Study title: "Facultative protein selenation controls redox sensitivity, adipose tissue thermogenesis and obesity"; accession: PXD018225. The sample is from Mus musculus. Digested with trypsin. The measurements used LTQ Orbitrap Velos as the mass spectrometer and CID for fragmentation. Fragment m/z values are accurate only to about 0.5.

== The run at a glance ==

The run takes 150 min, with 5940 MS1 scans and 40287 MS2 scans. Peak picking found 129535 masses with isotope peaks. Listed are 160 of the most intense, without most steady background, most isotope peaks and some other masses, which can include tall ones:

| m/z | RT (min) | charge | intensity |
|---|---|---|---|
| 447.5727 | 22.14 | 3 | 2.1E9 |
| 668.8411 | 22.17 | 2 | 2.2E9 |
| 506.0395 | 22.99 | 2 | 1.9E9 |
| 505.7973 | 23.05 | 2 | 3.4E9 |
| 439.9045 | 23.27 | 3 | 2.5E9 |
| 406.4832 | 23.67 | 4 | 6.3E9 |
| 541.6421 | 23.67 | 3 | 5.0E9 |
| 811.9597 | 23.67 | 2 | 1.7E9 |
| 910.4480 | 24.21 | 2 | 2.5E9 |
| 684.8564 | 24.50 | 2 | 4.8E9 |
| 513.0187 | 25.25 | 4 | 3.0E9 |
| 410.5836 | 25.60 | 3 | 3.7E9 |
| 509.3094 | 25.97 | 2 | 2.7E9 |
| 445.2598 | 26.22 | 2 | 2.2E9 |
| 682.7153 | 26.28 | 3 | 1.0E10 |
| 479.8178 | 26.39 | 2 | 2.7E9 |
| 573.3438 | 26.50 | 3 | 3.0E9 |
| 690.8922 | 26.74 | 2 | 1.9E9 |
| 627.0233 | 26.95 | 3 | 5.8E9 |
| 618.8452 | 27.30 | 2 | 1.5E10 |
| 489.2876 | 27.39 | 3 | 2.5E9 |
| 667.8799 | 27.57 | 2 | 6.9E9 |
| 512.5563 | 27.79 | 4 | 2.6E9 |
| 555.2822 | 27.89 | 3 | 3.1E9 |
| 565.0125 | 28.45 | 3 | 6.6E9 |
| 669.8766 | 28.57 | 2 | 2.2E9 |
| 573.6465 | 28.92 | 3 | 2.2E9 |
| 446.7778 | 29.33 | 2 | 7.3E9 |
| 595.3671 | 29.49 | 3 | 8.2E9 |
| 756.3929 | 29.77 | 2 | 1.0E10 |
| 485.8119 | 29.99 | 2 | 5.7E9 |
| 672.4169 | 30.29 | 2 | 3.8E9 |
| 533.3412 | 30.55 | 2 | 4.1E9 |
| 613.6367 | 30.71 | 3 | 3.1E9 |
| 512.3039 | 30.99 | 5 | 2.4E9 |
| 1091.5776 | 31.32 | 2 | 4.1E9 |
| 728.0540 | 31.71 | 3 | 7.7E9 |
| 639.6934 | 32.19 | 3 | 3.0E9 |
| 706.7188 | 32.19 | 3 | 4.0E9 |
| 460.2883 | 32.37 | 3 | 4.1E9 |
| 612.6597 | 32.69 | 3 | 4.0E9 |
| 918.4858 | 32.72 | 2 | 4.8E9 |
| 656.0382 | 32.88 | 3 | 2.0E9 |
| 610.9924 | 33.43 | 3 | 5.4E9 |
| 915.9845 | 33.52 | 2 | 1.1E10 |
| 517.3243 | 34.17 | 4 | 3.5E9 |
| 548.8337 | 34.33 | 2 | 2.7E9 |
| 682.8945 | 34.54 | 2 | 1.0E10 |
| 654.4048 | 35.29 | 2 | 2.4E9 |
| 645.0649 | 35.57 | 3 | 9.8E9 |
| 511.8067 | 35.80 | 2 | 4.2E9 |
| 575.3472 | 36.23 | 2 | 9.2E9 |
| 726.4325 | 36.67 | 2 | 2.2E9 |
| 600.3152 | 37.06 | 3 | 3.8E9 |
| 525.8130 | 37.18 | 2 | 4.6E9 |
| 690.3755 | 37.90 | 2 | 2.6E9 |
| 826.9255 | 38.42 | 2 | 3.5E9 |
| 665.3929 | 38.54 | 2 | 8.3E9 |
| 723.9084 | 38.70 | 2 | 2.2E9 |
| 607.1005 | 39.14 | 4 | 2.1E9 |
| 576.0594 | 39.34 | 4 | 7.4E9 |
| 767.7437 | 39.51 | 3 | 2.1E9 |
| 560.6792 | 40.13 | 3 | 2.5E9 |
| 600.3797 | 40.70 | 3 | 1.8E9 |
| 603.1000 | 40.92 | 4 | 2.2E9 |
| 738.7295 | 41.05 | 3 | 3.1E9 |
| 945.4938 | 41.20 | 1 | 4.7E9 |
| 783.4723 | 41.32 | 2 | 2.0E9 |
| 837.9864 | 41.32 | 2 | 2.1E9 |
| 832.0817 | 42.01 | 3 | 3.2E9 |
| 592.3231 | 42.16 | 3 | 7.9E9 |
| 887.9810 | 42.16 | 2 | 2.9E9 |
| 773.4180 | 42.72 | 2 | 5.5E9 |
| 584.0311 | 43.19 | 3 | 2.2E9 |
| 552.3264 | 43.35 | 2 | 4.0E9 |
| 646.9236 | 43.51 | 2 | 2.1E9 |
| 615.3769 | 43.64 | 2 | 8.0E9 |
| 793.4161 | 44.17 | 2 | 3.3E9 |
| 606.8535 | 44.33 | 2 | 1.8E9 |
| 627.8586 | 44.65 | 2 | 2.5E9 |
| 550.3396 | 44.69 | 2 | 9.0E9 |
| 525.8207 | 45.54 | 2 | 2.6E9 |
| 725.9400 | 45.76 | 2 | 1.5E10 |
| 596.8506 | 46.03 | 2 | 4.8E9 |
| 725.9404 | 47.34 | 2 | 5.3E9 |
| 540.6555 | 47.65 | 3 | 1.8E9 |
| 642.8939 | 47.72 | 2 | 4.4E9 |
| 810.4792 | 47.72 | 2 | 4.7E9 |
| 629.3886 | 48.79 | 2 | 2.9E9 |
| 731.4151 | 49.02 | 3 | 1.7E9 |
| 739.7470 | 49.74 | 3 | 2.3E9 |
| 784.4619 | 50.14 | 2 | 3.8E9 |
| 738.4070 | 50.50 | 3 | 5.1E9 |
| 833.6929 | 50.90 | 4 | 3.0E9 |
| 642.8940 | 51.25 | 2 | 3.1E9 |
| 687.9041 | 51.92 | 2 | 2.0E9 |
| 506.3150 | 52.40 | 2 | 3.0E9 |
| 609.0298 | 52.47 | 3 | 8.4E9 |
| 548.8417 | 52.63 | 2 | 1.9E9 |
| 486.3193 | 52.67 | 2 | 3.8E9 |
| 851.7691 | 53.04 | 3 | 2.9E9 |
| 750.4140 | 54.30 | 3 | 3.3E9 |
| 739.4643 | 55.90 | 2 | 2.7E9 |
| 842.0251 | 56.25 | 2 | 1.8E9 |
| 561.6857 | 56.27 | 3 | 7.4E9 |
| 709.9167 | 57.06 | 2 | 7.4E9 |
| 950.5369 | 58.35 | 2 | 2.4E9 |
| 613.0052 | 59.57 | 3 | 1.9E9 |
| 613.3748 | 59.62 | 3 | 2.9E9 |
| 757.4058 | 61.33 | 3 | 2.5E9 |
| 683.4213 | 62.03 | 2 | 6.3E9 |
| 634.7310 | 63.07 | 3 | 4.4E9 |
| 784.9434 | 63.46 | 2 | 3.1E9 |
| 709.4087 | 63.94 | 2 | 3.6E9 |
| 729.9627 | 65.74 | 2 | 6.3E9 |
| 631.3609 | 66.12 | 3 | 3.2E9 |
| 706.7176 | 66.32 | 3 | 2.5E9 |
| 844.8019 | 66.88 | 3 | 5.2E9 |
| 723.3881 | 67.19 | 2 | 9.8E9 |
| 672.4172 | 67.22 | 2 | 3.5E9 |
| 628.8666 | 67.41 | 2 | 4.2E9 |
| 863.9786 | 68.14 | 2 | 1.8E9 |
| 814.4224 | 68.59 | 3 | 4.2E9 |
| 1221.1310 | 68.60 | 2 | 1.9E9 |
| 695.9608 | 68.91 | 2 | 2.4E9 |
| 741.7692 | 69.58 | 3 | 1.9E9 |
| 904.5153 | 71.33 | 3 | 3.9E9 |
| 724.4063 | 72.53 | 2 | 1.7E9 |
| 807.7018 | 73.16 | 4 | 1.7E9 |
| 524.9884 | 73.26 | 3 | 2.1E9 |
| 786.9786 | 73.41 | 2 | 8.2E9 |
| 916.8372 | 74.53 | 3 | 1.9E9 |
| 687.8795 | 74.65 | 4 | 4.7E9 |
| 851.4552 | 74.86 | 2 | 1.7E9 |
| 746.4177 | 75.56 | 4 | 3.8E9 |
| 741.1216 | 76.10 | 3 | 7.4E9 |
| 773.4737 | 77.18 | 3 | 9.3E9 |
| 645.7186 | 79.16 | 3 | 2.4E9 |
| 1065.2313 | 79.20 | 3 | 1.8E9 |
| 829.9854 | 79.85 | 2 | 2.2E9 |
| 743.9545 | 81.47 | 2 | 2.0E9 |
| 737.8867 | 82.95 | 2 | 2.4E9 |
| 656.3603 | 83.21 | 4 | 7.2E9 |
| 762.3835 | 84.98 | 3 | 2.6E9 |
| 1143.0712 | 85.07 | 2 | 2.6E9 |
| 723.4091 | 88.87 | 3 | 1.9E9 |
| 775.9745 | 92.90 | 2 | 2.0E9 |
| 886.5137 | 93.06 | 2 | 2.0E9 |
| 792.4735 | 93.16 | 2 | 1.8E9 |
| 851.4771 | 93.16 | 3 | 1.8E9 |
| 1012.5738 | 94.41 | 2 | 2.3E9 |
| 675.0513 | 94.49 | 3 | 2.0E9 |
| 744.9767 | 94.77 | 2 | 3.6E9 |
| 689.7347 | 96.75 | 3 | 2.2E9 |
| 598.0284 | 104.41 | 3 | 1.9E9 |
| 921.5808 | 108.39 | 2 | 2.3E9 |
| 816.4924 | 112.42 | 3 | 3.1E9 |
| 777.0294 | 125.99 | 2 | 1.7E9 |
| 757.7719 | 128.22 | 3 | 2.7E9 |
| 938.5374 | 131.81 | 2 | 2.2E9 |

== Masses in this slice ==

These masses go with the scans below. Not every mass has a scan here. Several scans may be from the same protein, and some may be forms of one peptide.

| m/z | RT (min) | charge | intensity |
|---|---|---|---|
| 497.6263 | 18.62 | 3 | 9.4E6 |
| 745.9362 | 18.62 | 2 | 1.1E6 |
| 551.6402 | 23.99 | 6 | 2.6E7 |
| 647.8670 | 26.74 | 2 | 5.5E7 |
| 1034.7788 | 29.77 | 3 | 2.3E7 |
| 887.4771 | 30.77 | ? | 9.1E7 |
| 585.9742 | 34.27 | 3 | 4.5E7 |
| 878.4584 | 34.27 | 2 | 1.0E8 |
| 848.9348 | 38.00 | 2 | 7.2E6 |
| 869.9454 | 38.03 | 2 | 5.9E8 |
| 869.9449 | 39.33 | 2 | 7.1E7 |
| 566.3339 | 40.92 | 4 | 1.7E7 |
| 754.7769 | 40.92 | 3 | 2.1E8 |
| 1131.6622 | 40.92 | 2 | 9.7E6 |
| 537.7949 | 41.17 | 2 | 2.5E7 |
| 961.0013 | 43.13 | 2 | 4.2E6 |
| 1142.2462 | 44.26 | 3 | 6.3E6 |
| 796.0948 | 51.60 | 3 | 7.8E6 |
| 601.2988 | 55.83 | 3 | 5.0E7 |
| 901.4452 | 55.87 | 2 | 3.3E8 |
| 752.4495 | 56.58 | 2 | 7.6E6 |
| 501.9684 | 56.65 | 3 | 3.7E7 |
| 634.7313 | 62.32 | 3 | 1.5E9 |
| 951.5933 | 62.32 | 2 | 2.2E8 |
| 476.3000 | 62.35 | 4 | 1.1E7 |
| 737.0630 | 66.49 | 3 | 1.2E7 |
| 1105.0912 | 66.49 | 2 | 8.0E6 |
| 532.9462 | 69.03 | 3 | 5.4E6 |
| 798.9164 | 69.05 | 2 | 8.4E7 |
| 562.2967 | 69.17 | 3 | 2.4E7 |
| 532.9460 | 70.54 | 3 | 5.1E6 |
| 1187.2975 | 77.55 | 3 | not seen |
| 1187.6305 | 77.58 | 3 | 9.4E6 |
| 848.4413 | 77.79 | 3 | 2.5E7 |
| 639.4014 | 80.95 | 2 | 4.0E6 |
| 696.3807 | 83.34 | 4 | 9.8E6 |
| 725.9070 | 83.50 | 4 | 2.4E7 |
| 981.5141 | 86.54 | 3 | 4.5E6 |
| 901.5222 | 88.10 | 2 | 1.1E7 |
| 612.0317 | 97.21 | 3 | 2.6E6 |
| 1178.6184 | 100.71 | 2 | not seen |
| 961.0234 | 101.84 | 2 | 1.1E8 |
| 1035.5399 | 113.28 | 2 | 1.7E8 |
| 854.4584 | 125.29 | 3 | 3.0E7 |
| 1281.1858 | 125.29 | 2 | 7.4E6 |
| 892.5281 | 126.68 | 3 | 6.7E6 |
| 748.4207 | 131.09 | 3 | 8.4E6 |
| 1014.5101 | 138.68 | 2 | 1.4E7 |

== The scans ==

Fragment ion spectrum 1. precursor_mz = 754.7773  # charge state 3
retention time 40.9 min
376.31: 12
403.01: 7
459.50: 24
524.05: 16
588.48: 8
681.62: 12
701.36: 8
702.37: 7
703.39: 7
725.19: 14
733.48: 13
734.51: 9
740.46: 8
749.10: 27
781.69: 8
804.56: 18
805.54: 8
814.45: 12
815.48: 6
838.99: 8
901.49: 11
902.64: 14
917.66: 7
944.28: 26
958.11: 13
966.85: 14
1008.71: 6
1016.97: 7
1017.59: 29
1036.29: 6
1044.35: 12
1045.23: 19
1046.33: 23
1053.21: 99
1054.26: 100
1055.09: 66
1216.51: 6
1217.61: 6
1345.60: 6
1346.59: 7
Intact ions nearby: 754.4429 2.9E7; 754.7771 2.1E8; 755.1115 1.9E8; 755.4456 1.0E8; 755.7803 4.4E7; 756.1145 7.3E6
Candidate peptides:
  [+229.1629]-TQQNLSWEEIAK[+229.1629]K[+229.1629] - 0.99
Annotated peaks: 376.31 (y1), 733.48 (y2), 804.56 (y3), 403.01 (y3++), 917.66 (y4), 459.50 (y4++), 524.05 (y5++), 588.48 (y6++), 681.62 (y7++), 725.19 (y8++), 781.69 (y9++), 838.99 (y10++), 902.64 (y11++), 966.85 (y12++), 701.36 (b4), 814.45 (b5), 901.49 (b6), 1216.51 (b8), 1345.60 (b9), 944.28 (b12++), 749.10 (prec-H2O+++), 805.54 (y3 iso1), 815.48 (b5 iso1)

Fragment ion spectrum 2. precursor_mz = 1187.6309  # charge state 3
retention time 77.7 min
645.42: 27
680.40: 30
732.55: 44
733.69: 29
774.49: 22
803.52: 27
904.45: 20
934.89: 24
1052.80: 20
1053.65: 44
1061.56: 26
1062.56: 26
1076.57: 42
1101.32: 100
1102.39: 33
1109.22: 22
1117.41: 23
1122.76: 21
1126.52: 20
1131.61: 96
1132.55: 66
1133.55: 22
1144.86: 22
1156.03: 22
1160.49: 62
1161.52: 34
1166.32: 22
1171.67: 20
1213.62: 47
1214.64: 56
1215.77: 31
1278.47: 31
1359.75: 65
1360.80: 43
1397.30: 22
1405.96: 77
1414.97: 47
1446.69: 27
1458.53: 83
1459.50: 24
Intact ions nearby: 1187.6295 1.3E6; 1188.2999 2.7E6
Candidate peptides:
  [+229.1629]-LSTPLQTNC[+125.0477]TASESVVQSPSVATTASPATK[+229.1629] via the M+1 peak - 0.60
Annotated peaks: 645.42 (y4), 732.55 (y5), 803.52 (y6), 904.45 (y7), 1076.57 (y9), 1359.75 (y12), 680.40 (y12++), 1446.69 (y13), 1101.32 (b18++), 1278.47 (b22++), 1414.97 (b25++), 1458.53 (b26++), 934.89 (b15-H2O++), 1405.96 (b25-H2O++), 1360.80 (y12 iso1)

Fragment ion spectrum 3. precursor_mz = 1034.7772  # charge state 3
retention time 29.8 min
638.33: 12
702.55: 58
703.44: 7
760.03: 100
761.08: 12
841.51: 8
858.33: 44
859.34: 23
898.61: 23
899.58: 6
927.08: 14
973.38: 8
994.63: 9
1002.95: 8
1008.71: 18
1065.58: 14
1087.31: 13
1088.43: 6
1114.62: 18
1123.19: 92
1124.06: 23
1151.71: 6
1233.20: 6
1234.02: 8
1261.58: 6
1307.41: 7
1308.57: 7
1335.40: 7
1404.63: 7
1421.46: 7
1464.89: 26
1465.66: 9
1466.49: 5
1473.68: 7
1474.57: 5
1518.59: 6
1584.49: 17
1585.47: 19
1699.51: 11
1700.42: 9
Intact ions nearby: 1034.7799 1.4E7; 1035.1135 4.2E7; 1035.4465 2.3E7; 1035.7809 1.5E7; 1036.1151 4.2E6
Candidate peptides:
  [+229.1629]-RGAYGGGYGGYDDYNGYNDGYGFGSDR - 0.99
Annotated peaks: 638.33 (y6), 858.33 (y8), 973.38 (y9), 1087.31 (y10), 1307.41 (y12), 1421.46 (y13), 1584.49 (y14), 1699.51 (y15), 702.55 (b12++), 1518.59 (b13), 760.03 (b13++), 898.61 (b15++), 927.08 (b16++), 1065.58 (b18++), 1123.19 (b19++), 1151.71 (b20++), 1233.20 (b21++), 1261.58 (b22++), 1335.40 (b23++), 1464.89 (b26++), 841.51 (b14++ or y15-H2O++), 1008.71 (b17++ or y18-H2O++), 859.34 (y8 iso1), 1088.43 (y10 iso1), 1308.57 (y12 iso1), 1585.47 (y14 iso1), 1700.42 (y15 iso1)

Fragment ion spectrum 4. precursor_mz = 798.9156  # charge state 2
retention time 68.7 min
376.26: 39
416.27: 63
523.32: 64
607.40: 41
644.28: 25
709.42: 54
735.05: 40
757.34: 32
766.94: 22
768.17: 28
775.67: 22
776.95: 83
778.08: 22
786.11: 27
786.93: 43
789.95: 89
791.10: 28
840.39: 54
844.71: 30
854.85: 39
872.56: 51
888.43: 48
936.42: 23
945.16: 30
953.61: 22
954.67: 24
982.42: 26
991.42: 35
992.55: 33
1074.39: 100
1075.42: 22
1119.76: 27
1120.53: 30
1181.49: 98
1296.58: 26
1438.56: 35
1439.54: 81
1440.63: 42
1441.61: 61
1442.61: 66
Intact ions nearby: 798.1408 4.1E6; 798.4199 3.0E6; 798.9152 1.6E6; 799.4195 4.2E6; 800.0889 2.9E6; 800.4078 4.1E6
Candidate peptides:
  [+229.1629]-ADC[+125.0477]LMGEFK[+229.1629] - 0.99
Annotated peaks: 376.26 (y1), 523.32 (y2), 709.42 (y4), 840.39 (y5), 953.61 (y6), 1181.49 (y7), 1296.58 (y8), 416.27 (b2), 644.28 (b3), 757.34 (b4), 888.43 (b5), 1074.39 (b7), 936.42 (y6-NH3), 789.95 (prec-H2O++), 1075.42 (b7 iso1)

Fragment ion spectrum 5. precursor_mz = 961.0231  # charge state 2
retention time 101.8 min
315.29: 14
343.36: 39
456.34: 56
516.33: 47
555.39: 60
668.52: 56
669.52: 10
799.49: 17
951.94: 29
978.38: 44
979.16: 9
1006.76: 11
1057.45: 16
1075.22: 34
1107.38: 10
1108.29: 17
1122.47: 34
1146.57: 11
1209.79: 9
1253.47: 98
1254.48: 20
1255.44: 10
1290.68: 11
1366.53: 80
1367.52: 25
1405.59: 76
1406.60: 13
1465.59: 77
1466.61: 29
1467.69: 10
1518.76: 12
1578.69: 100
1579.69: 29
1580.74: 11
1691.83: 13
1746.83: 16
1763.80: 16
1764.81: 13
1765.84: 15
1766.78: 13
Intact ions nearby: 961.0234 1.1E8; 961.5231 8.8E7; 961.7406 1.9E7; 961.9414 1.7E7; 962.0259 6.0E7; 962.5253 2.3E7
Candidate peptides:
  [+229.1629]-IIVIMD[-18.0106]SYGSDLVER - 0.45
  [+229.1629]-IIVIMDS[-18.0106]YGSDLVER - 0.25
  [+229.1629]-IIVIMDSYGS[-18.0106]DLVER - 0.10
  [+229.1629]-IIVIMDSYGSD[-18.0106]LVER - 0.10
Annotated peaks, taking the likeliest candidate: 516.33 (y4), 1122.47 (y10), 1253.47 (y11), 1366.53 (y12), 1465.59 (y13), 1578.69 (y14), 343.36 (b1), 456.34 (b2), 555.39 (b3), 668.52 (b4), 799.49 (b5), 1146.57 (b8), 1290.68 (b10), 1405.59 (b11), 1518.76 (b12), 1746.83 (b14), 315.29 (a1), 951.94 (prec-H2O++), 669.52 (b4 iso1), 1254.48 (y11 iso1), 1367.52 (y12 iso1), 1406.60 (b11 iso1), 1466.61 (y13 iso1), 1579.69 (y14 iso1)

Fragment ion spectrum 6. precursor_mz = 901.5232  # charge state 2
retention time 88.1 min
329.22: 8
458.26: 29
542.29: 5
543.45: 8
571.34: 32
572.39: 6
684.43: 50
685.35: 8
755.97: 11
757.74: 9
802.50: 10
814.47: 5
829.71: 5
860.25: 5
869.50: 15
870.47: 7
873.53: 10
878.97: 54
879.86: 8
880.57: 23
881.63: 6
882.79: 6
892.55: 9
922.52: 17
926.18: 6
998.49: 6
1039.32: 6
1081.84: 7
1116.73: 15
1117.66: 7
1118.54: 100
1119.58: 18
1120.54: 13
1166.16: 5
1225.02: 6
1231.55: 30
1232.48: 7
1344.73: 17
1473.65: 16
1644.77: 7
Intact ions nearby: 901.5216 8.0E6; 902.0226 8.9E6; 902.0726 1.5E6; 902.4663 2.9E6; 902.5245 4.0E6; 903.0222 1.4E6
Candidate peptides:
  [+229.1629]-VEILPVPYVTEASR - 0.90
Annotated peaks: 922.52 (y8), 1118.54 (y10), 1231.55 (y11), 1344.73 (y12), 1473.65 (y13), 329.22 (b1), 458.26 (b2), 571.34 (b3), 684.43 (b4), 880.57 (b6), 543.45 (a3), 892.55 (prec-H2O++), 572.39 (b3 iso1), 685.35 (b4 iso1), 881.63 (b6 iso1), 1119.58 (y10 iso1), 1232.48 (y11 iso1)

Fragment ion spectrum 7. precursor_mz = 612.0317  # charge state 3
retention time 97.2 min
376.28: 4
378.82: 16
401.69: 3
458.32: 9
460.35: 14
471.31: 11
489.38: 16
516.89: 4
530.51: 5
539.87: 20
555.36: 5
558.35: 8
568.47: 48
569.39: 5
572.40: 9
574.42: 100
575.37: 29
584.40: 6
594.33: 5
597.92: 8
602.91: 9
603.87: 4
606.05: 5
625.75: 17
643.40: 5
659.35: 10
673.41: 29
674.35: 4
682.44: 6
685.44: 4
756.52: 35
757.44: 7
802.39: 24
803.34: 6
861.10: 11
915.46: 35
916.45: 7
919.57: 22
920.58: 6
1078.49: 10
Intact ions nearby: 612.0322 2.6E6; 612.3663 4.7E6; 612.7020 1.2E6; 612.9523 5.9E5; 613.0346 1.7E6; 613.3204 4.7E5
Candidate peptides: unidentified

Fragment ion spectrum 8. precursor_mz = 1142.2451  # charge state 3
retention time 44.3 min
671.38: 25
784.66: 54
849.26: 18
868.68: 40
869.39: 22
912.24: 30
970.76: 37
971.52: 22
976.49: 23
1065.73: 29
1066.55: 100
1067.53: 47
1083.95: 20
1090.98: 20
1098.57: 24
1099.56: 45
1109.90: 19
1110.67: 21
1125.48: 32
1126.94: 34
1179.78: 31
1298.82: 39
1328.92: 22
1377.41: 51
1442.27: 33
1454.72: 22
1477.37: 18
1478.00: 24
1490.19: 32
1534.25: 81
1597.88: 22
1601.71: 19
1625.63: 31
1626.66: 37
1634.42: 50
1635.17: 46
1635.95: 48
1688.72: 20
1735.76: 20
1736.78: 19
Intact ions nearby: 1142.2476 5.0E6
Candidate peptides:
  [+229.1629]-QIAESANC[+125.0477]SSQQSPAGSK[+229.1629]PAMSYASALR via the M+1 peak - 0.85
Annotated peaks: 1066.55 (y10), 784.66 (y13++), 1735.76 (y15), 868.68 (y15++), 912.24 (y16++), 976.49 (y17++), 1083.95 (y19++), 1126.94 (y20++), 1377.41 (y24++), 1477.37 (y26++), 671.38 (b4), 1601.71 (b12), 1688.72 (b13), 1179.78 (b18++), 1328.92 (b21++), 1490.19 (b24++), 1625.63 (b27++), 1067.53 (y10 iso1), 1736.78 (y15 iso1)

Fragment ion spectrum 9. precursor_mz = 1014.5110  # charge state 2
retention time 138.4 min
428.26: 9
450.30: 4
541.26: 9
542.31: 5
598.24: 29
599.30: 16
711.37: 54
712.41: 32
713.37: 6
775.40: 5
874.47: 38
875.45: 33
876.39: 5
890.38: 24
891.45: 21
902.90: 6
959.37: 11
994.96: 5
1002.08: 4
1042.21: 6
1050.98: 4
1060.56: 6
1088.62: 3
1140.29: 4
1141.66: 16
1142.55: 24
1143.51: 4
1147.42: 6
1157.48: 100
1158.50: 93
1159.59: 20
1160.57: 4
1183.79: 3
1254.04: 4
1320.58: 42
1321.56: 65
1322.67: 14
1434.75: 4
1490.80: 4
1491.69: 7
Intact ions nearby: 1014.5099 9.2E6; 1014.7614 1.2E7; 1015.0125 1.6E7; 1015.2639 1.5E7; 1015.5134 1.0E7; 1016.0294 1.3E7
Candidate peptides: no confident match

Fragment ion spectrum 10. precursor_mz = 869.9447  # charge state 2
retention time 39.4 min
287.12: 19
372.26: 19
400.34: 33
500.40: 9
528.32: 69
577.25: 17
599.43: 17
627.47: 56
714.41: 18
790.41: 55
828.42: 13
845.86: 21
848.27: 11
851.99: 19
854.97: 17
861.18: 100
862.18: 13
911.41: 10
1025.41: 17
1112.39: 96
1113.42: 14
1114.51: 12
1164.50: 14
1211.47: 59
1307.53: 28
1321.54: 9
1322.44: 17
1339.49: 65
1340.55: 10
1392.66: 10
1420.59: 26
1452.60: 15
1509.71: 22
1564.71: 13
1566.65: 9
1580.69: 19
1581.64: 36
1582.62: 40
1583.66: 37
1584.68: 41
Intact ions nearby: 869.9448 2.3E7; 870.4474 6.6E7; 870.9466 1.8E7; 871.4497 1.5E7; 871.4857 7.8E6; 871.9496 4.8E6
Candidate peptides:
  [+229.1629]-GIQVSNN[-17.0265]GPC[+125.0477]LGSR - 0.65
Annotated peaks: 911.41 (y8), 1025.41 (y9), 1112.39 (y10), 1211.47 (y11), 1339.49 (y12), 1452.60 (y13), 287.12 (b1), 400.34 (b2), 528.32 (b3), 627.47 (b4), 714.41 (b5), 828.42 (b6), 1307.53 (b10), 1420.59 (b11), 1564.71 (b13), 1321.54 (y12-H2O), 1322.44 (y12-NH3), 372.26 (a2), 500.40 (a3), 599.43 (a4), 1392.66 (a11), 861.18 (prec-H2O++), 1113.42 (y10 iso1), 1340.55 (y12 iso1)

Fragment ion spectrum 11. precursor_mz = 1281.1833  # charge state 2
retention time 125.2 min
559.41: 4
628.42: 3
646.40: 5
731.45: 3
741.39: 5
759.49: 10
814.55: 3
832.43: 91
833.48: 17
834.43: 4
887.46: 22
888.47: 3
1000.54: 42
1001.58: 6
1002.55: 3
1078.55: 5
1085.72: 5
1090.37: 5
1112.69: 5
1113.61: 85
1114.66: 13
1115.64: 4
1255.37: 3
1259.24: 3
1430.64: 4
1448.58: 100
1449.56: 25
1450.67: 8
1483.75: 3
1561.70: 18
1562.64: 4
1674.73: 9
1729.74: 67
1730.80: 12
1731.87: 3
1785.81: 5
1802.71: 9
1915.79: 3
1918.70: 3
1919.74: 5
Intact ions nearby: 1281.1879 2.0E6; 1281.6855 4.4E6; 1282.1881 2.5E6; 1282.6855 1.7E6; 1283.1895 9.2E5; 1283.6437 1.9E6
Candidate peptides:
  [+229.1629]-DLTSIQLLPSGEMDPNFISVR - 0.90
Annotated peaks: 832.43 (y7), 1078.55 (y9), 1448.58 (y13), 1561.70 (y14), 1674.73 (y15), 1802.71 (y16), 1915.79 (y17), 559.41 (b3), 646.40 (b4), 759.49 (b5), 887.46 (b6), 1000.54 (b7), 1113.61 (b8), 1483.75 (b12), 1729.74 (b14), 814.55 (y7-H2O), 1430.64 (y13-H2O), 1785.81 (y16-NH3), 628.42 (b4-H2O), 741.39 (b5-H2O), 731.45 (a5), 1085.72 (a8), 833.48 (y7 iso1), 888.47 (b6 iso1), 1001.58 (b7 iso1), 1114.66 (b8 iso1), 1449.56 (y13 iso1), 1562.64 (y14 iso1), 1730.80 (b14 iso1)

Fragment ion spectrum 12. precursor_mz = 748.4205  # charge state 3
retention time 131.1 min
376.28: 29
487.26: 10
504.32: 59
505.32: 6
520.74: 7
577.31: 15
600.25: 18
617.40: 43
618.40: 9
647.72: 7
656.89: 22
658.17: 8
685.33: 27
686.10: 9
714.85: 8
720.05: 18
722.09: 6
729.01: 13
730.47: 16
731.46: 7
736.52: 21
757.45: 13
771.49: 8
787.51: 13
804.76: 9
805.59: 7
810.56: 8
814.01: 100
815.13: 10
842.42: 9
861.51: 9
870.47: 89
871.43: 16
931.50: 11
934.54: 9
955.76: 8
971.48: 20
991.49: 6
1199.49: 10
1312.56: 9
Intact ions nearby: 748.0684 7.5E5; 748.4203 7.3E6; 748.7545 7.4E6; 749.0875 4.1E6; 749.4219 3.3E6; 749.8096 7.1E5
Candidate peptides:
  [+229.1629]-EVAELAEC[+125.0477]IGSGLIQK[+229.1629] - 0.99
Annotated peaks: 376.28 (y1), 504.32 (y2), 617.40 (y3), 730.47 (y4), 787.51 (y5), 931.50 (y7), 771.49 (b5), 842.42 (b6), 971.48 (b7), 1199.49 (b8), 600.25 (b8++), 1312.56 (b9), 656.89 (b9++), 685.33 (b10++), 729.01 (b11++), 757.45 (b12++), 814.01 (b13++), 870.47 (b14++), 487.26 (y2-NH3), 647.72 (b9-H2O++), 720.05 (b11-H2O++), 861.51 (b14-H2O++), 505.32 (y2 iso1), 618.40 (y3 iso1), 731.46 (y4 iso1)

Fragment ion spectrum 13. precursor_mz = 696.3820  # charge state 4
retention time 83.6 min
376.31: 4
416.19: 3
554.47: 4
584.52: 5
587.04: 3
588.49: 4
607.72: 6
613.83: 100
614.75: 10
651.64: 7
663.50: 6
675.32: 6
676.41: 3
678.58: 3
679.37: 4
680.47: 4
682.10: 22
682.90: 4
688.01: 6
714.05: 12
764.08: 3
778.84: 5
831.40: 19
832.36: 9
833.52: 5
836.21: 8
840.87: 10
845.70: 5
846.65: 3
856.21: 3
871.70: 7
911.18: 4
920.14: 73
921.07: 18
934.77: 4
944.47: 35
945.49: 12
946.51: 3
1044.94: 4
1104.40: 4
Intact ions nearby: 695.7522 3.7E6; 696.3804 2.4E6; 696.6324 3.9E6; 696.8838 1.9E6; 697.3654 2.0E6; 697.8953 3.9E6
Candidate peptides: unassigned

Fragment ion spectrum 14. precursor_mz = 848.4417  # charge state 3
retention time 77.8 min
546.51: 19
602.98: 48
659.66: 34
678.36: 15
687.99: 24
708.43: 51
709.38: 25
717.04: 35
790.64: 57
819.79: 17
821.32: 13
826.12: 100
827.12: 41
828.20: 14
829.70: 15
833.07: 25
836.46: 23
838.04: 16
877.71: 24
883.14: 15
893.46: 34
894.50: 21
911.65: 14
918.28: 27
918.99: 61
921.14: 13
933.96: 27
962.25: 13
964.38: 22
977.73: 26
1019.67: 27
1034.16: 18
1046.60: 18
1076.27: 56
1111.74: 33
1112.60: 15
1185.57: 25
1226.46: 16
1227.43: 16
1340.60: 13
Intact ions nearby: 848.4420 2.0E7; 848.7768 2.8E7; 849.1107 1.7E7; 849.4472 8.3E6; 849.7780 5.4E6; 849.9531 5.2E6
Candidate peptides:
  [+229.1629]-MHPLPGTQLLDM[+15.9949]AGGTGDIAFR - 0.99
Annotated peaks: 678.36 (y6), 836.46 (y8), 893.46 (y9), 964.38 (y10), 1226.46 (y12), 708.43 (b4), 546.51 (b8++), 602.98 (b9++), 659.66 (b10++), 717.04 (b11++), 790.64 (b12++), 826.12 (b13++), 883.14 (b15++), 933.96 (b16++), 962.25 (b17++), 1019.67 (b18++), 1076.27 (b19++), 1111.74 (b20++), 1185.57 (b21++), 709.38 (b4 iso1), 894.50 (y9 iso1), 1227.43 (y12 iso1)

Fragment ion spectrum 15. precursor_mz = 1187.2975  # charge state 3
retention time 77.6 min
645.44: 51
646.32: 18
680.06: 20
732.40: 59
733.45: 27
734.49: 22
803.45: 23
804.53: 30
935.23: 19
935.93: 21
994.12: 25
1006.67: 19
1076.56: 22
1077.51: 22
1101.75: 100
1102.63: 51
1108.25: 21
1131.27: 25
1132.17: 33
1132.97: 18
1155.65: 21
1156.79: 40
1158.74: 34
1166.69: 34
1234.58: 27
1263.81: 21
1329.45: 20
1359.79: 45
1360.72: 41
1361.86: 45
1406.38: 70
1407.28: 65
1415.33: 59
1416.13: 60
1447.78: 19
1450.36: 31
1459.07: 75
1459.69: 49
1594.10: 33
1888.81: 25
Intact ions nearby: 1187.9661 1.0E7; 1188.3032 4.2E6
Candidate peptides:
  [+229.1629]-LSTPLQTNC[+125.0477]TASESVVQSPSVATTASPATK[+229.1629] - 0.60
Annotated peaks: 645.44 (y4), 732.40 (y5), 803.45 (y6), 1076.56 (y9), 1359.79 (y12), 935.23 (b15-H2O++), 646.32 (y4 iso1), 733.45 (y5 iso1), 1360.72 (y12 iso1)

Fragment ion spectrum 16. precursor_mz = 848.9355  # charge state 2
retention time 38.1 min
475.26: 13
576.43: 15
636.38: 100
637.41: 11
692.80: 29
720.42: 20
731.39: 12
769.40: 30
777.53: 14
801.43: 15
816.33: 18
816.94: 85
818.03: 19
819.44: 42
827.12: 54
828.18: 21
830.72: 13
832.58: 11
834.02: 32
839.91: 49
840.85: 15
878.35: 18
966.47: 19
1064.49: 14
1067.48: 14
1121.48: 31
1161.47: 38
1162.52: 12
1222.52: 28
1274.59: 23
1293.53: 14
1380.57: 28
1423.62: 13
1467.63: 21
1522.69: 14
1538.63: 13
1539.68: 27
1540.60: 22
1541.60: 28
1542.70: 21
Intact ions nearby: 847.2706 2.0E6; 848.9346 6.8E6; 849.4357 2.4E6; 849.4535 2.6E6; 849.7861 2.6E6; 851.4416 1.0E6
Candidate peptides:
  [+229.1629]-SSATGSVFTGC[+125.0477]AVR - 0.99
Annotated peaks: 731.39 (y6), 878.35 (y7), 1064.49 (y9), 1121.48 (y10), 1222.52 (y11), 1293.53 (y12), 1380.57 (y13), 475.26 (b3), 576.43 (b4), 720.42 (b6), 819.44 (b7), 966.47 (b8), 1067.48 (b9), 1423.62 (b12), 1522.69 (b13), 801.43 (b7-H2O), 839.91 (prec-H2O++)

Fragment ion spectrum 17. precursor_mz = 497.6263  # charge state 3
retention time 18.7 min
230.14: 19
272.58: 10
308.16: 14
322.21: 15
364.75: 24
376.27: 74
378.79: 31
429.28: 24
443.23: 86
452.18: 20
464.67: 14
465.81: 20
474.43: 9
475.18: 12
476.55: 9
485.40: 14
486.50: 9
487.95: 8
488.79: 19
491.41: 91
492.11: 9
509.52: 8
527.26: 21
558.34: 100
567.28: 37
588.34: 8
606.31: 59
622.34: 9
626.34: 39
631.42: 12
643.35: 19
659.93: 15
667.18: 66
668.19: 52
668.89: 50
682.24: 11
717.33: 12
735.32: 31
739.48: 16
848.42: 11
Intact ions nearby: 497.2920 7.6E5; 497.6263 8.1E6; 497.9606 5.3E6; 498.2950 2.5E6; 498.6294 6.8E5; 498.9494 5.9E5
Candidate peptides:
  [+229.1629]-RSAVLEDDK[+229.1629] - 0.99
Annotated peaks: 376.27 (y1), 491.41 (y2), 606.31 (y3), 735.32 (y4), 848.42 (y5), 474.43 (y6++), 272.58 (b3++), 643.35 (b4), 322.21 (b4++), 378.79 (b5++), 443.23 (b6++), 558.34 (b8++), 588.34 (y3-H2O), 717.33 (y4-H2O), 527.26 (b3-NH3), 739.48 (b5-NH3)

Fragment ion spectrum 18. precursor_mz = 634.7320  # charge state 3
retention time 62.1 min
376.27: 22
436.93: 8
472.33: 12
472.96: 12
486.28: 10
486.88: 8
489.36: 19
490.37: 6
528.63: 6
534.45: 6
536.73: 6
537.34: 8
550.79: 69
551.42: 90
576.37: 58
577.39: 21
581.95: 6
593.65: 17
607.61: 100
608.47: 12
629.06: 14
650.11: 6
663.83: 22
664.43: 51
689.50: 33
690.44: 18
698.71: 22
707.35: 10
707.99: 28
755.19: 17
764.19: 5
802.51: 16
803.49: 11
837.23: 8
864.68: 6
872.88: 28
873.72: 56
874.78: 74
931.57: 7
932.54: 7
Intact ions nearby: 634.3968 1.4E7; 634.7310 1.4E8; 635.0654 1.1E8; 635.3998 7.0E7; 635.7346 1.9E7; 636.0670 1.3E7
Candidate peptides:
  [+229.1629]-K[+229.1629]C[+125.0477]GVEIISLK[+229.1629] - 0.99
Annotated peaks: 376.27 (y1), 489.36 (y2), 576.37 (y3), 689.50 (y4), 802.51 (y5), 931.57 (y6), 436.93 (b3++), 486.28 (b4++), 550.79 (b5++), 607.61 (b6++), 663.83 (b7++), 707.35 (b8++), 764.19 (b9++), 472.33 (y2-NH3), 755.19 (b9-H2O++), 629.06 (prec-H2O+++), 490.37 (y2 iso1), 577.39 (y3 iso1), 690.44 (y4 iso1), 803.49 (y5 iso1)

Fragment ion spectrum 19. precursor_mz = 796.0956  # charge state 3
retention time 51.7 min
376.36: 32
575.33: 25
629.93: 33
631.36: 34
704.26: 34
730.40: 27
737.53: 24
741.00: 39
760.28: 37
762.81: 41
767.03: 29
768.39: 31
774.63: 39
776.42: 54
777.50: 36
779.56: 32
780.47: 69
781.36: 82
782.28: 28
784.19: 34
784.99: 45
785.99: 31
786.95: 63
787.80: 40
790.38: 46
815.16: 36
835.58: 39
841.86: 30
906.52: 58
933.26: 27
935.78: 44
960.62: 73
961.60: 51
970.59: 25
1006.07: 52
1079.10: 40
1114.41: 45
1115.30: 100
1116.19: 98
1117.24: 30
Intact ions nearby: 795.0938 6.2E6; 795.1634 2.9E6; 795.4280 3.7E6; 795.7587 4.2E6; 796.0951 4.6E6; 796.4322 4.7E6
Candidate peptides:
  [+229.1629]-NYTGDRLNFGLAMEQAK[+229.1629] - 0.90
Annotated peaks: 376.36 (y1), 575.33 (y3), 704.26 (y4), 835.58 (y5), 906.52 (y6), 780.47 (b5), 741.00 (b11++), 776.42 (b12++), 841.86 (b13++), 970.59 (b15++), 1006.07 (b16++), 790.38 (prec-H2O+++)

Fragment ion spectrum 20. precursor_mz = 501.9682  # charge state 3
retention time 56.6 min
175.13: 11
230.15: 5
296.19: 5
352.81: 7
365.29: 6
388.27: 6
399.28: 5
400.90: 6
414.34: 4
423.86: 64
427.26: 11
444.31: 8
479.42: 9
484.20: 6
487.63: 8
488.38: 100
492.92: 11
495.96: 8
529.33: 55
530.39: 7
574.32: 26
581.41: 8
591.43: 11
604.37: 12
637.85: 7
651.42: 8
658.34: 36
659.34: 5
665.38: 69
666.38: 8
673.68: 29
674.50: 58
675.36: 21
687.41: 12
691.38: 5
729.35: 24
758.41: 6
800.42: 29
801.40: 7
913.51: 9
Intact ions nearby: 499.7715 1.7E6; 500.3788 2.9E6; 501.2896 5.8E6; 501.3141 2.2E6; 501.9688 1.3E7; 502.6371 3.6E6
Candidate peptides:
  [+229.1629]-LADEAALFLRR - 0.99
Annotated peaks: 175.13 (y1), 444.31 (y3), 591.43 (y4), 296.19 (y4++), 352.81 (y5++), 388.27 (y6++), 423.86 (y7++), 488.38 (y8++), 581.41 (y10++), 414.34 (b2), 529.33 (b3), 658.34 (b4), 729.35 (b5), 365.29 (b5++), 800.42 (b6), 400.90 (b6++), 913.51 (b7), 665.38 (b10++), 427.26 (y3-NH3), 574.32 (y4-NH3), 687.41 (y5-NH3), 479.42 (y8-H2O++), 530.39 (b3 iso1), 659.34 (b4 iso1), 801.40 (b6 iso1)

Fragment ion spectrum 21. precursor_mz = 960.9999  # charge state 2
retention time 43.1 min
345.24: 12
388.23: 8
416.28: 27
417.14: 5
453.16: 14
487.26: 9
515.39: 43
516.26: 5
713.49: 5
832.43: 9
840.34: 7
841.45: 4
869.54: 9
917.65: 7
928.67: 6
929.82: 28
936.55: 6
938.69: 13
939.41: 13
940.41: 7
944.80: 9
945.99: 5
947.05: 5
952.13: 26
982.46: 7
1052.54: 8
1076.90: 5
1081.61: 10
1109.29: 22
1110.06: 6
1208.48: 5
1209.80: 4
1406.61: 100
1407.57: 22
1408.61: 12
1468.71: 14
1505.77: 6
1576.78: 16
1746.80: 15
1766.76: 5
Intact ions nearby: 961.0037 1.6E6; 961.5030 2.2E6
Candidate peptides:
  [+229.1629]-DAVPTGVLVTNGDYDR - 0.99
Annotated peaks: 453.16 (y3), 840.34 (y7), 939.41 (y8), 1052.54 (y9), 1208.48 (y11), 1406.61 (y13), 1505.77 (y14), 1576.78 (y15), 345.24 (b1), 416.28 (b2), 515.39 (b3), 713.49 (b5), 869.54 (b7), 982.46 (b8), 1081.61 (b9), 1468.71 (b13), 1746.80 (b15), 388.23 (a2), 487.26 (a3), 952.13 (prec-H2O++), 417.14 (b2 iso1), 516.26 (b3 iso1), 940.41 (y8 iso1), 1407.57 (y13 iso1)

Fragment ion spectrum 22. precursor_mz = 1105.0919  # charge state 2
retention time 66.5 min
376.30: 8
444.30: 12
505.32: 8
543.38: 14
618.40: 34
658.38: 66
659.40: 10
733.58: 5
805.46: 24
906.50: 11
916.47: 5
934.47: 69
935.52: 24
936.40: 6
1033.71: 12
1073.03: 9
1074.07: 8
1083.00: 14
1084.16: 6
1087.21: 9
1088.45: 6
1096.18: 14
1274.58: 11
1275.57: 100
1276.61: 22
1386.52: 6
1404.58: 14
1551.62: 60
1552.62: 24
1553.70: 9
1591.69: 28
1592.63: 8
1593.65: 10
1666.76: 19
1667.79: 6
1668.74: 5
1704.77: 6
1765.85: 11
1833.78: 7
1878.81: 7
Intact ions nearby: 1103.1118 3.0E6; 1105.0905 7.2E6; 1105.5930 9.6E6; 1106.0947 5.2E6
Candidate peptides:
  [+229.1629]-TIVDFEPNETTDLEK[+229.1629] - 0.99
Annotated peaks: 376.30 (y1), 505.32 (y2), 618.40 (y3), 733.58 (y4), 935.52 (y6), 1275.57 (y9), 1404.58 (y10), 1551.62 (y11), 1666.76 (y12), 1765.85 (y13), 1878.81 (y14), 444.30 (b2), 543.38 (b3), 658.38 (b4), 805.46 (b5), 934.47 (b6), 1274.58 (b9), 1591.69 (b12), 1704.77 (b13), 1833.78 (b14), 1386.52 (y10-H2O), 916.47 (b6-H2O), 906.50 (a6), 1096.18 (prec-H2O++), 659.40 (b4 iso1), 936.40 (y6 iso1), 1276.61 (y9 iso1), 1552.62 (y11 iso1), 1592.63 (b12 iso1), 1667.79 (y12 iso1)

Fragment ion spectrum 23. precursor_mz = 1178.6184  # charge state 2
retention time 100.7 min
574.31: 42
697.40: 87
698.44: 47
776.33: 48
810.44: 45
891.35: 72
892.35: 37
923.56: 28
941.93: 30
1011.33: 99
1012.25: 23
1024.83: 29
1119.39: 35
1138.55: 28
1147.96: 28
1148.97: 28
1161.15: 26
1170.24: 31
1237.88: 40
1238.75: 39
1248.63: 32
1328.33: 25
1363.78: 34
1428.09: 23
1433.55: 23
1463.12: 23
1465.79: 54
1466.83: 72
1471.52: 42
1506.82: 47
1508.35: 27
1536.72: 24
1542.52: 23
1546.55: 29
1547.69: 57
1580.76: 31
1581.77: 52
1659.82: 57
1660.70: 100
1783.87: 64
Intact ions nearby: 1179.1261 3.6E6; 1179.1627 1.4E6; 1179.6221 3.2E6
Candidate peptides:
  [+229.1629]-DNDSDDVESNLLLPAGIALR - 0.90
Annotated peaks: 697.40 (y7), 810.44 (y8), 923.56 (y9), 1237.88 (y12), 1465.79 (y14), 1580.76 (y15), 574.31 (b3), 776.33 (b5), 891.35 (b6), 1119.39 (b8), 1433.55 (b11), 1546.55 (b12), 1659.82 (b13), 698.44 (y7 iso1), 892.35 (b6 iso1), 1238.75 (y12 iso1)

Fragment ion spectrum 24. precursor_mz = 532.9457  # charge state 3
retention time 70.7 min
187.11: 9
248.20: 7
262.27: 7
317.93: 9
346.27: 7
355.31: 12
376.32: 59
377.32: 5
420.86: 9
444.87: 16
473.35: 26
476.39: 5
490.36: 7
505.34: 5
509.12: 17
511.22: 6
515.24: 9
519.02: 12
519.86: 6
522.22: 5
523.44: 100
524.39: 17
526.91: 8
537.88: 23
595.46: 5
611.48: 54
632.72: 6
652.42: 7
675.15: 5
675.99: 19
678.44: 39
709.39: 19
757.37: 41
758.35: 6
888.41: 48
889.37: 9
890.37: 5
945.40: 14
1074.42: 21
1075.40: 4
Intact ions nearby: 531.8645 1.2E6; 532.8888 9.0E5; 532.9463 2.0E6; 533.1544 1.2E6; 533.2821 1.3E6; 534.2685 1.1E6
The same neutral mass as scan 4, in a different charge state, but 2 min later. The peaks in common include that scan's b4, b5, b7, y1, y2 and y4.
Candidate peptides:
  [+229.1629]-ADC[+125.0477]LMGEFK[+229.1629] - 0.99
Annotated peaks: 376.32 (y1), 523.44 (y2), 262.27 (y2++), 652.42 (y3), 709.39 (y4), 355.31 (y4++), 420.86 (y5++), 757.37 (b4), 888.41 (b5), 444.87 (b5++), 945.40 (b6), 473.35 (b6++), 1074.42 (b7), 537.88 (b7++), 611.48 (b8++), 505.34 (y2-H2O), 346.27 (y4-H2O++), 526.91 (prec-H2O+++), 377.32 (y1 iso1), 524.39 (y2 iso1), 758.35 (b4 iso1), 889.37 (b5 iso1), 1075.40 (b7 iso1)

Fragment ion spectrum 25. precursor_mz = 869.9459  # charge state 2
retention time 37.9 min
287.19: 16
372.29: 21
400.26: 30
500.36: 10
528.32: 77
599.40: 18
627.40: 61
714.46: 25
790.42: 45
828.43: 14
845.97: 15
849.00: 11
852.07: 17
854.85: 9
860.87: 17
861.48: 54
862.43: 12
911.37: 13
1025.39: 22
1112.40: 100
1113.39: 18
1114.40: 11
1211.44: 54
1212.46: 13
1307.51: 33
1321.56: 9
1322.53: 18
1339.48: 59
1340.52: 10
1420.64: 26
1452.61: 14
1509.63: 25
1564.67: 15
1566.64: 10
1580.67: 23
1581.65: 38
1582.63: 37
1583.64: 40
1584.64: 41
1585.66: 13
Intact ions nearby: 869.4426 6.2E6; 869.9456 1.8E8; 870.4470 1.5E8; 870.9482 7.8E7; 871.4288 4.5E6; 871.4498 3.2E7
Candidate peptides:
  [+229.1629]-GIQVSNN[-17.0265]GPC[+125.0477]LGSR - 0.65
Annotated peaks: 911.37 (y8), 1025.39 (y9), 1112.40 (y10), 1211.44 (y11), 1339.48 (y12), 1452.61 (y13), 287.19 (b1), 400.26 (b2), 528.32 (b3), 627.40 (b4), 714.46 (b5), 828.43 (b6), 1307.51 (b10), 1420.64 (b11), 1564.67 (b13), 1321.56 (y12-H2O), 1322.53 (y12-NH3), 372.29 (a2), 500.36 (a3), 599.40 (a4), 860.87 (prec-H2O++), 1113.39 (y10 iso1), 1212.46 (y11 iso1), 1340.52 (y12 iso1)

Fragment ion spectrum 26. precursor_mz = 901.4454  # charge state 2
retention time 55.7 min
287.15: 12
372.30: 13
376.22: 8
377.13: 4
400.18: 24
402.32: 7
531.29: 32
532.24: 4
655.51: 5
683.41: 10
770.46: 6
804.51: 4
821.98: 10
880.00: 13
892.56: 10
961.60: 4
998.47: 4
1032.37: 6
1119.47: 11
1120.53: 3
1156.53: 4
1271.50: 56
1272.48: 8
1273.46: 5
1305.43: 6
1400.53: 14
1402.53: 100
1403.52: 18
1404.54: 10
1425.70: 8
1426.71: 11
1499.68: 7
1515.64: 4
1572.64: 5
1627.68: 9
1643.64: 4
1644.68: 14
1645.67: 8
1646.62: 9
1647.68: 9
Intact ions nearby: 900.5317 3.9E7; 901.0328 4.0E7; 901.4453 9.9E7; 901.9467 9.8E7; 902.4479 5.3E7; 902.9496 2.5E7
Candidate peptides:
  [+229.1629]-GLPWSC[+125.0477]SADEVQR - 0.99
Annotated peaks: 402.32 (y3), 531.29 (y4), 804.51 (y7), 1032.37 (y8), 1119.47 (y9), 1305.43 (y10), 1402.53 (y11), 1515.64 (y12), 287.15 (b1), 400.18 (b2), 683.41 (b4), 770.46 (b5), 998.47 (b6), 1156.53 (b8), 1271.50 (b9), 1400.53 (b10), 1499.68 (b11), 1627.68 (b12), 372.30 (a2), 655.51 (a4), 892.56 (prec-H2O++), 532.24 (y4 iso1), 1120.53 (y9 iso1), 1272.48 (b9 iso1), 1403.52 (y11 iso1)

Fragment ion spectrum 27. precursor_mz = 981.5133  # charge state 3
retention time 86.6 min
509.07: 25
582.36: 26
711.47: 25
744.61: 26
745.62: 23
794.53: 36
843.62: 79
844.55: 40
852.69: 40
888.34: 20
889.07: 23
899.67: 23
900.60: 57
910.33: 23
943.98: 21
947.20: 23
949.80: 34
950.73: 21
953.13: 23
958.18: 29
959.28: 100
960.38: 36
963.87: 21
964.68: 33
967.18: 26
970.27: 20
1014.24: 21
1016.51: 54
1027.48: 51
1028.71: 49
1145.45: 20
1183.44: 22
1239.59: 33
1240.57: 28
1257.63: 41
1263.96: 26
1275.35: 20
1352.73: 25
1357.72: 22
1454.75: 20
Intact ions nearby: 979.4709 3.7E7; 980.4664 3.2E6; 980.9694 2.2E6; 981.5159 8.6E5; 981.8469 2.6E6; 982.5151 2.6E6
Candidate peptides:
  [+229.1629]-IWEQIQPDLHTNAEC[+125.0477]VATYK[+229.1629] - 0.99
Annotated peaks: 711.47 (y4), 852.69 (y12++), 910.33 (y13++), 899.67 (b5), 1027.48 (b6), 1239.59 (b8), 888.34 (b13++), 953.13 (b14++), 943.98 (b14-H2O++), 1275.35 (b19-H2O++), 1352.73 (y9 or b9), 1240.57 (b8 iso1)

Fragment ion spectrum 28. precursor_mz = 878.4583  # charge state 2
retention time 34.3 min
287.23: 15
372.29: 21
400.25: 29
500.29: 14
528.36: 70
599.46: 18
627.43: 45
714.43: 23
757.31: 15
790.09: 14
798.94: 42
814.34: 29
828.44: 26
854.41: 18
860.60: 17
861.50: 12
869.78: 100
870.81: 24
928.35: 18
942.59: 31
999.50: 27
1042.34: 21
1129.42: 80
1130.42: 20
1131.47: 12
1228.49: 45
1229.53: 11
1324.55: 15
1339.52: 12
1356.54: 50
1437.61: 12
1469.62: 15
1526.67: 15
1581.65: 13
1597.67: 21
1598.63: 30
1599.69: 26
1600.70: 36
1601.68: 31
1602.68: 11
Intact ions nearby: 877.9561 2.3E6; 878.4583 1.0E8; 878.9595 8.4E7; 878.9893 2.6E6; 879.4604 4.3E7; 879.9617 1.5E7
Candidate peptides:
  [+229.1629]-GIQVSNNGPC[+125.0477]LGSR - 0.99
Annotated peaks: 757.31 (y6), 814.34 (y7), 928.35 (y8), 1042.34 (y9), 1129.42 (y10), 1228.49 (y11), 1356.54 (y12), 1469.62 (y13), 287.23 (b1), 400.25 (b2), 528.36 (b3), 627.43 (b4), 714.43 (b5), 828.44 (b6), 942.59 (b7), 999.50 (b8), 1324.55 (b10), 1437.61 (b11), 1581.65 (b13), 1339.52 (y12-NH3), 372.29 (a2), 500.29 (a3), 599.46 (a4), 869.78 (prec-H2O++), 1130.42 (y10 iso1), 1229.53 (y11 iso1)

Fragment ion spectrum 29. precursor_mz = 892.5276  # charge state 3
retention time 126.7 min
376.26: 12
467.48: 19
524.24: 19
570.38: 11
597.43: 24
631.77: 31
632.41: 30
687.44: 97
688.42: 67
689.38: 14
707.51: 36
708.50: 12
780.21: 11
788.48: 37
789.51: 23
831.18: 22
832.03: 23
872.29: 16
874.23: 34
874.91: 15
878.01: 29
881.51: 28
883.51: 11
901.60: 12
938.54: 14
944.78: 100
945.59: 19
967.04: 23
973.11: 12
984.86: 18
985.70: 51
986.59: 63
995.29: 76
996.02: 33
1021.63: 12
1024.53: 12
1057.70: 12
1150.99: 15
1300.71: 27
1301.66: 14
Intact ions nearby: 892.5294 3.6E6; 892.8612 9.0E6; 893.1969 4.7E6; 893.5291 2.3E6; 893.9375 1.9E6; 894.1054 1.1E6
Candidate peptides:
  [+229.1629]-GIAVHPELFS[-18.0106]IDNGLLTPTLK[+229.1629] - 0.85
Annotated peaks: 376.26 (y1), 687.44 (y4), 788.48 (y5), 901.60 (y6), 1300.71 (y10), 872.29 (y14++), 984.86 (y16++), 570.38 (b4), 467.48 (b7++), 524.24 (b8++), 597.43 (b9++), 631.77 (b10++), 944.78 (b16++), 995.29 (b17++), 1150.99 (b20++), 883.51 (y6-H2O), 707.51 (b5 or y11++), 789.51 (y5 iso1), 1301.66 (y10 iso1)

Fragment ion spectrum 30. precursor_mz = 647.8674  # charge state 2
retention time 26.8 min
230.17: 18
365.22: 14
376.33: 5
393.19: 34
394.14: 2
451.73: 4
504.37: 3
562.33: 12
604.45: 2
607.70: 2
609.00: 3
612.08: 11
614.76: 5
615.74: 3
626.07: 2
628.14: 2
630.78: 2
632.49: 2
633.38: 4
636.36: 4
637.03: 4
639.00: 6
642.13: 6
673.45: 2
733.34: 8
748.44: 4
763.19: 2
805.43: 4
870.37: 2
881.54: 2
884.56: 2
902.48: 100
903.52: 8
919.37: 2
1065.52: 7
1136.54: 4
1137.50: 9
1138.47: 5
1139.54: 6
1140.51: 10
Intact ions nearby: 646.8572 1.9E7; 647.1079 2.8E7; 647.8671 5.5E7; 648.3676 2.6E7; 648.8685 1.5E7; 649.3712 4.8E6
Candidate peptides:
  [+229.1629]-YPGGEWK[+229.1629] - 0.99
Annotated peaks: 376.33 (y1), 562.33 (y2), 748.44 (y4), 805.43 (y5), 902.48 (y6), 451.73 (y6++), 393.19 (b1), 733.34 (b5), 919.37 (b6), 884.56 (y6-H2O), 365.22 (a1), 639.00 (prec-H2O++), 394.14 (b1 iso1), 903.52 (y6 iso1)

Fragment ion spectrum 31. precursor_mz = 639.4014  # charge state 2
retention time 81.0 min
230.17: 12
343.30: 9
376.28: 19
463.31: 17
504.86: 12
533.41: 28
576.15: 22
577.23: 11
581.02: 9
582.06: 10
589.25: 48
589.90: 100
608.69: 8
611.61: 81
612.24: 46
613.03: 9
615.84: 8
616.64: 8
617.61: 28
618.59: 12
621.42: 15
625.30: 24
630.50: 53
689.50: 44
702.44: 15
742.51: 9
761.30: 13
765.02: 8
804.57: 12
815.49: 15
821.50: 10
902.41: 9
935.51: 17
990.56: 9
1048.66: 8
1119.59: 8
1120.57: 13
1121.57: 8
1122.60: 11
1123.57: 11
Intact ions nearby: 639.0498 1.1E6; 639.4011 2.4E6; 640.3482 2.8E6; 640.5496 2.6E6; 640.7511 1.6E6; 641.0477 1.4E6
Candidate peptides:
  [+229.1629]-LMDLLSK[+229.1629] - 0.90
  [+229.1629]-IMDLLSK[+229.1629] - 0.05
Annotated peaks, taking the likeliest candidate: 376.28 (y1), 463.31 (y2), 689.50 (y4), 804.57 (y5), 935.51 (y6), 343.30 (b1), 589.25 (b3), 702.44 (b4), 815.49 (b5), 902.41 (b6), 630.50 (prec-H2O++)

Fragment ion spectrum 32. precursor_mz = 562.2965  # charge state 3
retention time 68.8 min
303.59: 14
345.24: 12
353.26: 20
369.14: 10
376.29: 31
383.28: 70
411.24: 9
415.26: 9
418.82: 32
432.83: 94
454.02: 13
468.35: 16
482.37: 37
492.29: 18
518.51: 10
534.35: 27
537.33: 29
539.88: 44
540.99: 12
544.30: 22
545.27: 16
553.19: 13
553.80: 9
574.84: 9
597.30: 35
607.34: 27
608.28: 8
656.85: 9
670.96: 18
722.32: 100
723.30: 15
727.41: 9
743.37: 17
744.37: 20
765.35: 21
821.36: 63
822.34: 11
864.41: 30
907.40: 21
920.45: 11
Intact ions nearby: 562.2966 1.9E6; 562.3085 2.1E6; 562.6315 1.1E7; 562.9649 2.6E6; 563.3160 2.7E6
Candidate peptides:
  [+229.1629]-HGIC[+125.0477]VVDDFLGR - 0.99
Annotated peaks: 345.24 (y3), 492.29 (y4), 607.34 (y5), 722.32 (y6), 821.36 (y7), 411.24 (y7++), 920.45 (y8), 574.84 (y9++), 537.33 (b3), 765.35 (b4), 383.28 (b4++), 864.41 (b5), 432.83 (b5++), 482.37 (b6++), 539.88 (b7++), 597.30 (b8++), 670.96 (b9++), 727.41 (b10++), 608.28 (y5 iso1), 723.30 (y6 iso1), 822.34 (y7 iso1)

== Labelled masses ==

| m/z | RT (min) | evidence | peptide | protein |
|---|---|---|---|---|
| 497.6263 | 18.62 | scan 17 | [+229.1629]-RSAVLEDDK[+229.1629] | Acsl1 |
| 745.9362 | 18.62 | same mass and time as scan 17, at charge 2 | [+229.1629]-RSAVLEDDK[+229.1629] | Acsl1 |
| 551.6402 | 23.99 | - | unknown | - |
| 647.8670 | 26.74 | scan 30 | [+229.1629]-YPGGEWK[+229.1629] | Myof |
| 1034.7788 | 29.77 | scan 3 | [+229.1629]-RGAYGGGYGGYDDYNGYNDGYGFGSDR | Hnrnph1 |
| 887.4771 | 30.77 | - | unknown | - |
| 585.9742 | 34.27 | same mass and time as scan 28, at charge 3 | [+229.1629]-GIQVSNNGPC[+125.0477]LGSR | Acsl1 |
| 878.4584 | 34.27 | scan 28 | [+229.1629]-GIQVSNNGPC[+125.0477]LGSR | Acsl1 |
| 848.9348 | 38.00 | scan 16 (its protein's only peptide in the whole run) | [+229.1629]-SSATGSVFTGC[+125.0477]AVR | L3hypdh (rests on one peptide) |
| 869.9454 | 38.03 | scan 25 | [+229.1629]-GIQVSNN[-17.0265]GPC[+125.0477]LGSR (uncertain) | Acsl1, if the peptide is right |
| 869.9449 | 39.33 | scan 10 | [+229.1629]-GIQVSNN[-17.0265]GPC[+125.0477]LGSR (uncertain) | Acsl1, if the peptide is right |
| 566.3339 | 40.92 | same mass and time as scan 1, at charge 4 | [+229.1629]-TQQNLSWEEIAK[+229.1629]K[+229.1629] | Coq5 |
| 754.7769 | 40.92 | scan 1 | [+229.1629]-TQQNLSWEEIAK[+229.1629]K[+229.1629] | Coq5 |
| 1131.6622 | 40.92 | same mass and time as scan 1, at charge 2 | [+229.1629]-TQQNLSWEEIAK[+229.1629]K[+229.1629] | Coq5 |
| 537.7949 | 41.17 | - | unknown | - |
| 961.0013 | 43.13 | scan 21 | [+229.1629]-DAVPTGVLVTNGDYDR | Rabl3 |
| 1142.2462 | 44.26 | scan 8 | [+229.1629]-QIAESANC[+125.0477]SSQQSPAGSK[+229.1629]PAMSYASALR via the M+1 peak | Helz |
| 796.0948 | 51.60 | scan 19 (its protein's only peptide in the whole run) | [+229.1629]-NYTGDRLNFGLAMEQAK[+229.1629] | Tkfc (rests on one peptide) |
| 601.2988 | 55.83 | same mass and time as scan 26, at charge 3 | [+229.1629]-GLPWSC[+125.0477]SADEVQR | Hnrnph1 |
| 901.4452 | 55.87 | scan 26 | [+229.1629]-GLPWSC[+125.0477]SADEVQR | Hnrnph1 |
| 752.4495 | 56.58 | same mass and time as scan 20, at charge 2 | [+229.1629]-LADEAALFLRR | Sts |
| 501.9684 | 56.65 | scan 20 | [+229.1629]-LADEAALFLRR | Sts |
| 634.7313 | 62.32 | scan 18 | [+229.1629]-K[+229.1629]C[+125.0477]GVEIISLK[+229.1629] | Acsl1 |
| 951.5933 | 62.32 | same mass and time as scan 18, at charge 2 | [+229.1629]-K[+229.1629]C[+125.0477]GVEIISLK[+229.1629] | Acsl1 |
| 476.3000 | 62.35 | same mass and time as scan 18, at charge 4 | [+229.1629]-K[+229.1629]C[+125.0477]GVEIISLK[+229.1629] | Acsl1 |
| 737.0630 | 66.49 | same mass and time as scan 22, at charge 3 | [+229.1629]-TIVDFEPNETTDLEK[+229.1629] | Helz |
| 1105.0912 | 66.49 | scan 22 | [+229.1629]-TIVDFEPNETTDLEK[+229.1629] | Helz |
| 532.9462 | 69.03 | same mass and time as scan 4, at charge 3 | [+229.1629]-ADC[+125.0477]LMGEFK[+229.1629] | Myof |
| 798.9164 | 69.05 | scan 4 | [+229.1629]-ADC[+125.0477]LMGEFK[+229.1629] | Myof |
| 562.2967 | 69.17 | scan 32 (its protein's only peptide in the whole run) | [+229.1629]-HGIC[+125.0477]VVDDFLGR | Egln1 (rests on one peptide) |
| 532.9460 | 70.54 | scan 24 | [+229.1629]-ADC[+125.0477]LMGEFK[+229.1629] | Myof |
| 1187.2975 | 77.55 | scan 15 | [+229.1629]-LSTPLQTNC[+125.0477]TASESVVQSPSVATTASPATK[+229.1629] (uncertain) | Aimp1, if the peptide is right |
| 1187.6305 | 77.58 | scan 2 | [+229.1629]-LSTPLQTNC[+125.0477]TASESVVQSPSVATTASPATK[+229.1629] via the M+1 peak (uncertain) | Aimp1, if the peptide is right |
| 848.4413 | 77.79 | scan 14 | [+229.1629]-MHPLPGTQLLDM[+15.9949]AGGTGDIAFR | Coq5 |
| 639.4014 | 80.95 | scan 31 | [+229.1629]-LMDLLSK[+229.1629] | Chpf (or a close relative) |
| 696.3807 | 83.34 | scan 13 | unknown | - |
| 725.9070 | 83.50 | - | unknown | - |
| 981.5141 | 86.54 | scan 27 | [+229.1629]-IWEQIQPDLHTNAEC[+125.0477]VATYK[+229.1629] | Aimp1 |
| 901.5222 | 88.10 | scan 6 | [+229.1629]-VEILPVPYVTEASR | Chpf |
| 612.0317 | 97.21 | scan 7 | unknown | - |
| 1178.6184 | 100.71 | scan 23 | [+229.1629]-DNDSDDVESNLLLPAGIALR | Myof |
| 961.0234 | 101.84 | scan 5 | [+229.1629]-IIVIMD[-18.0106]SYGSDLVER (site uncertain) | Acsl1 |
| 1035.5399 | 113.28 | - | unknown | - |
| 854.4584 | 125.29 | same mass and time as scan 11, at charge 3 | [+229.1629]-DLTSIQLLPSGEMDPNFISVR | Rab3gap2 |
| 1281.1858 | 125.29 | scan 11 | [+229.1629]-DLTSIQLLPSGEMDPNFISVR | Rab3gap2 |
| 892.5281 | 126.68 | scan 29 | [+229.1629]-GIAVHPELFS[-18.0106]IDNGLLTPTLK[+229.1629] | Acsl1 |
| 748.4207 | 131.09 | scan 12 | [+229.1629]-EVAELAEC[+125.0477]IGSGLIQK[+229.1629] | Acsl1 |
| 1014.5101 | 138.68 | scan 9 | unknown | - |

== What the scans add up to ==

- Scans 1 and 14: 2 peptides of 2-methoxy-6-polyprenyl-1,4-benzoquinol methylase, mitochondrial (Coq5, Q9CXI0). These scans cover residues 102-123 and 142-154 of its 327 residues.
- Scans 3 and 26: 2 peptides of Heterogeneous nuclear ribonucleoprotein H (Hnrnph1, O35737). These scans cover residues 17-29 and 233-259 of its 449 residues.
- Scans 4, 23, 24 and 30: 3 peptides of Myoferlin (Myof, Q69ZN7). These scans cover residues 273-281, 337-356 and 928-934 of its 2048 residues.
- Scans 5, 12, 17, 18, 28 and 29: 6 peptides of Long-chain-fatty-acid--CoA ligase 1 (Acsl1, P41216). These scans cover residues 73-81, 100-113, 126-141, 224-238, 241-250 and 656-676 of its 699 residues. Scans 10 and 25 may belong here too.
- Scans 6 and 31: 2 peptides of Chondroitin sulfate synthase 2 (Chpf, Q6IQX7). These scans cover residues 494-507 and 596-602 of its 774 residues. 1 of the peptides could also come from a close relative.
- Scans 8 and 22: 2 peptides of Probable helicase with zinc finger domain (Helz, Q6DFV5). These scans cover residues 412-426 and 1896-1923 of its 1964 residues.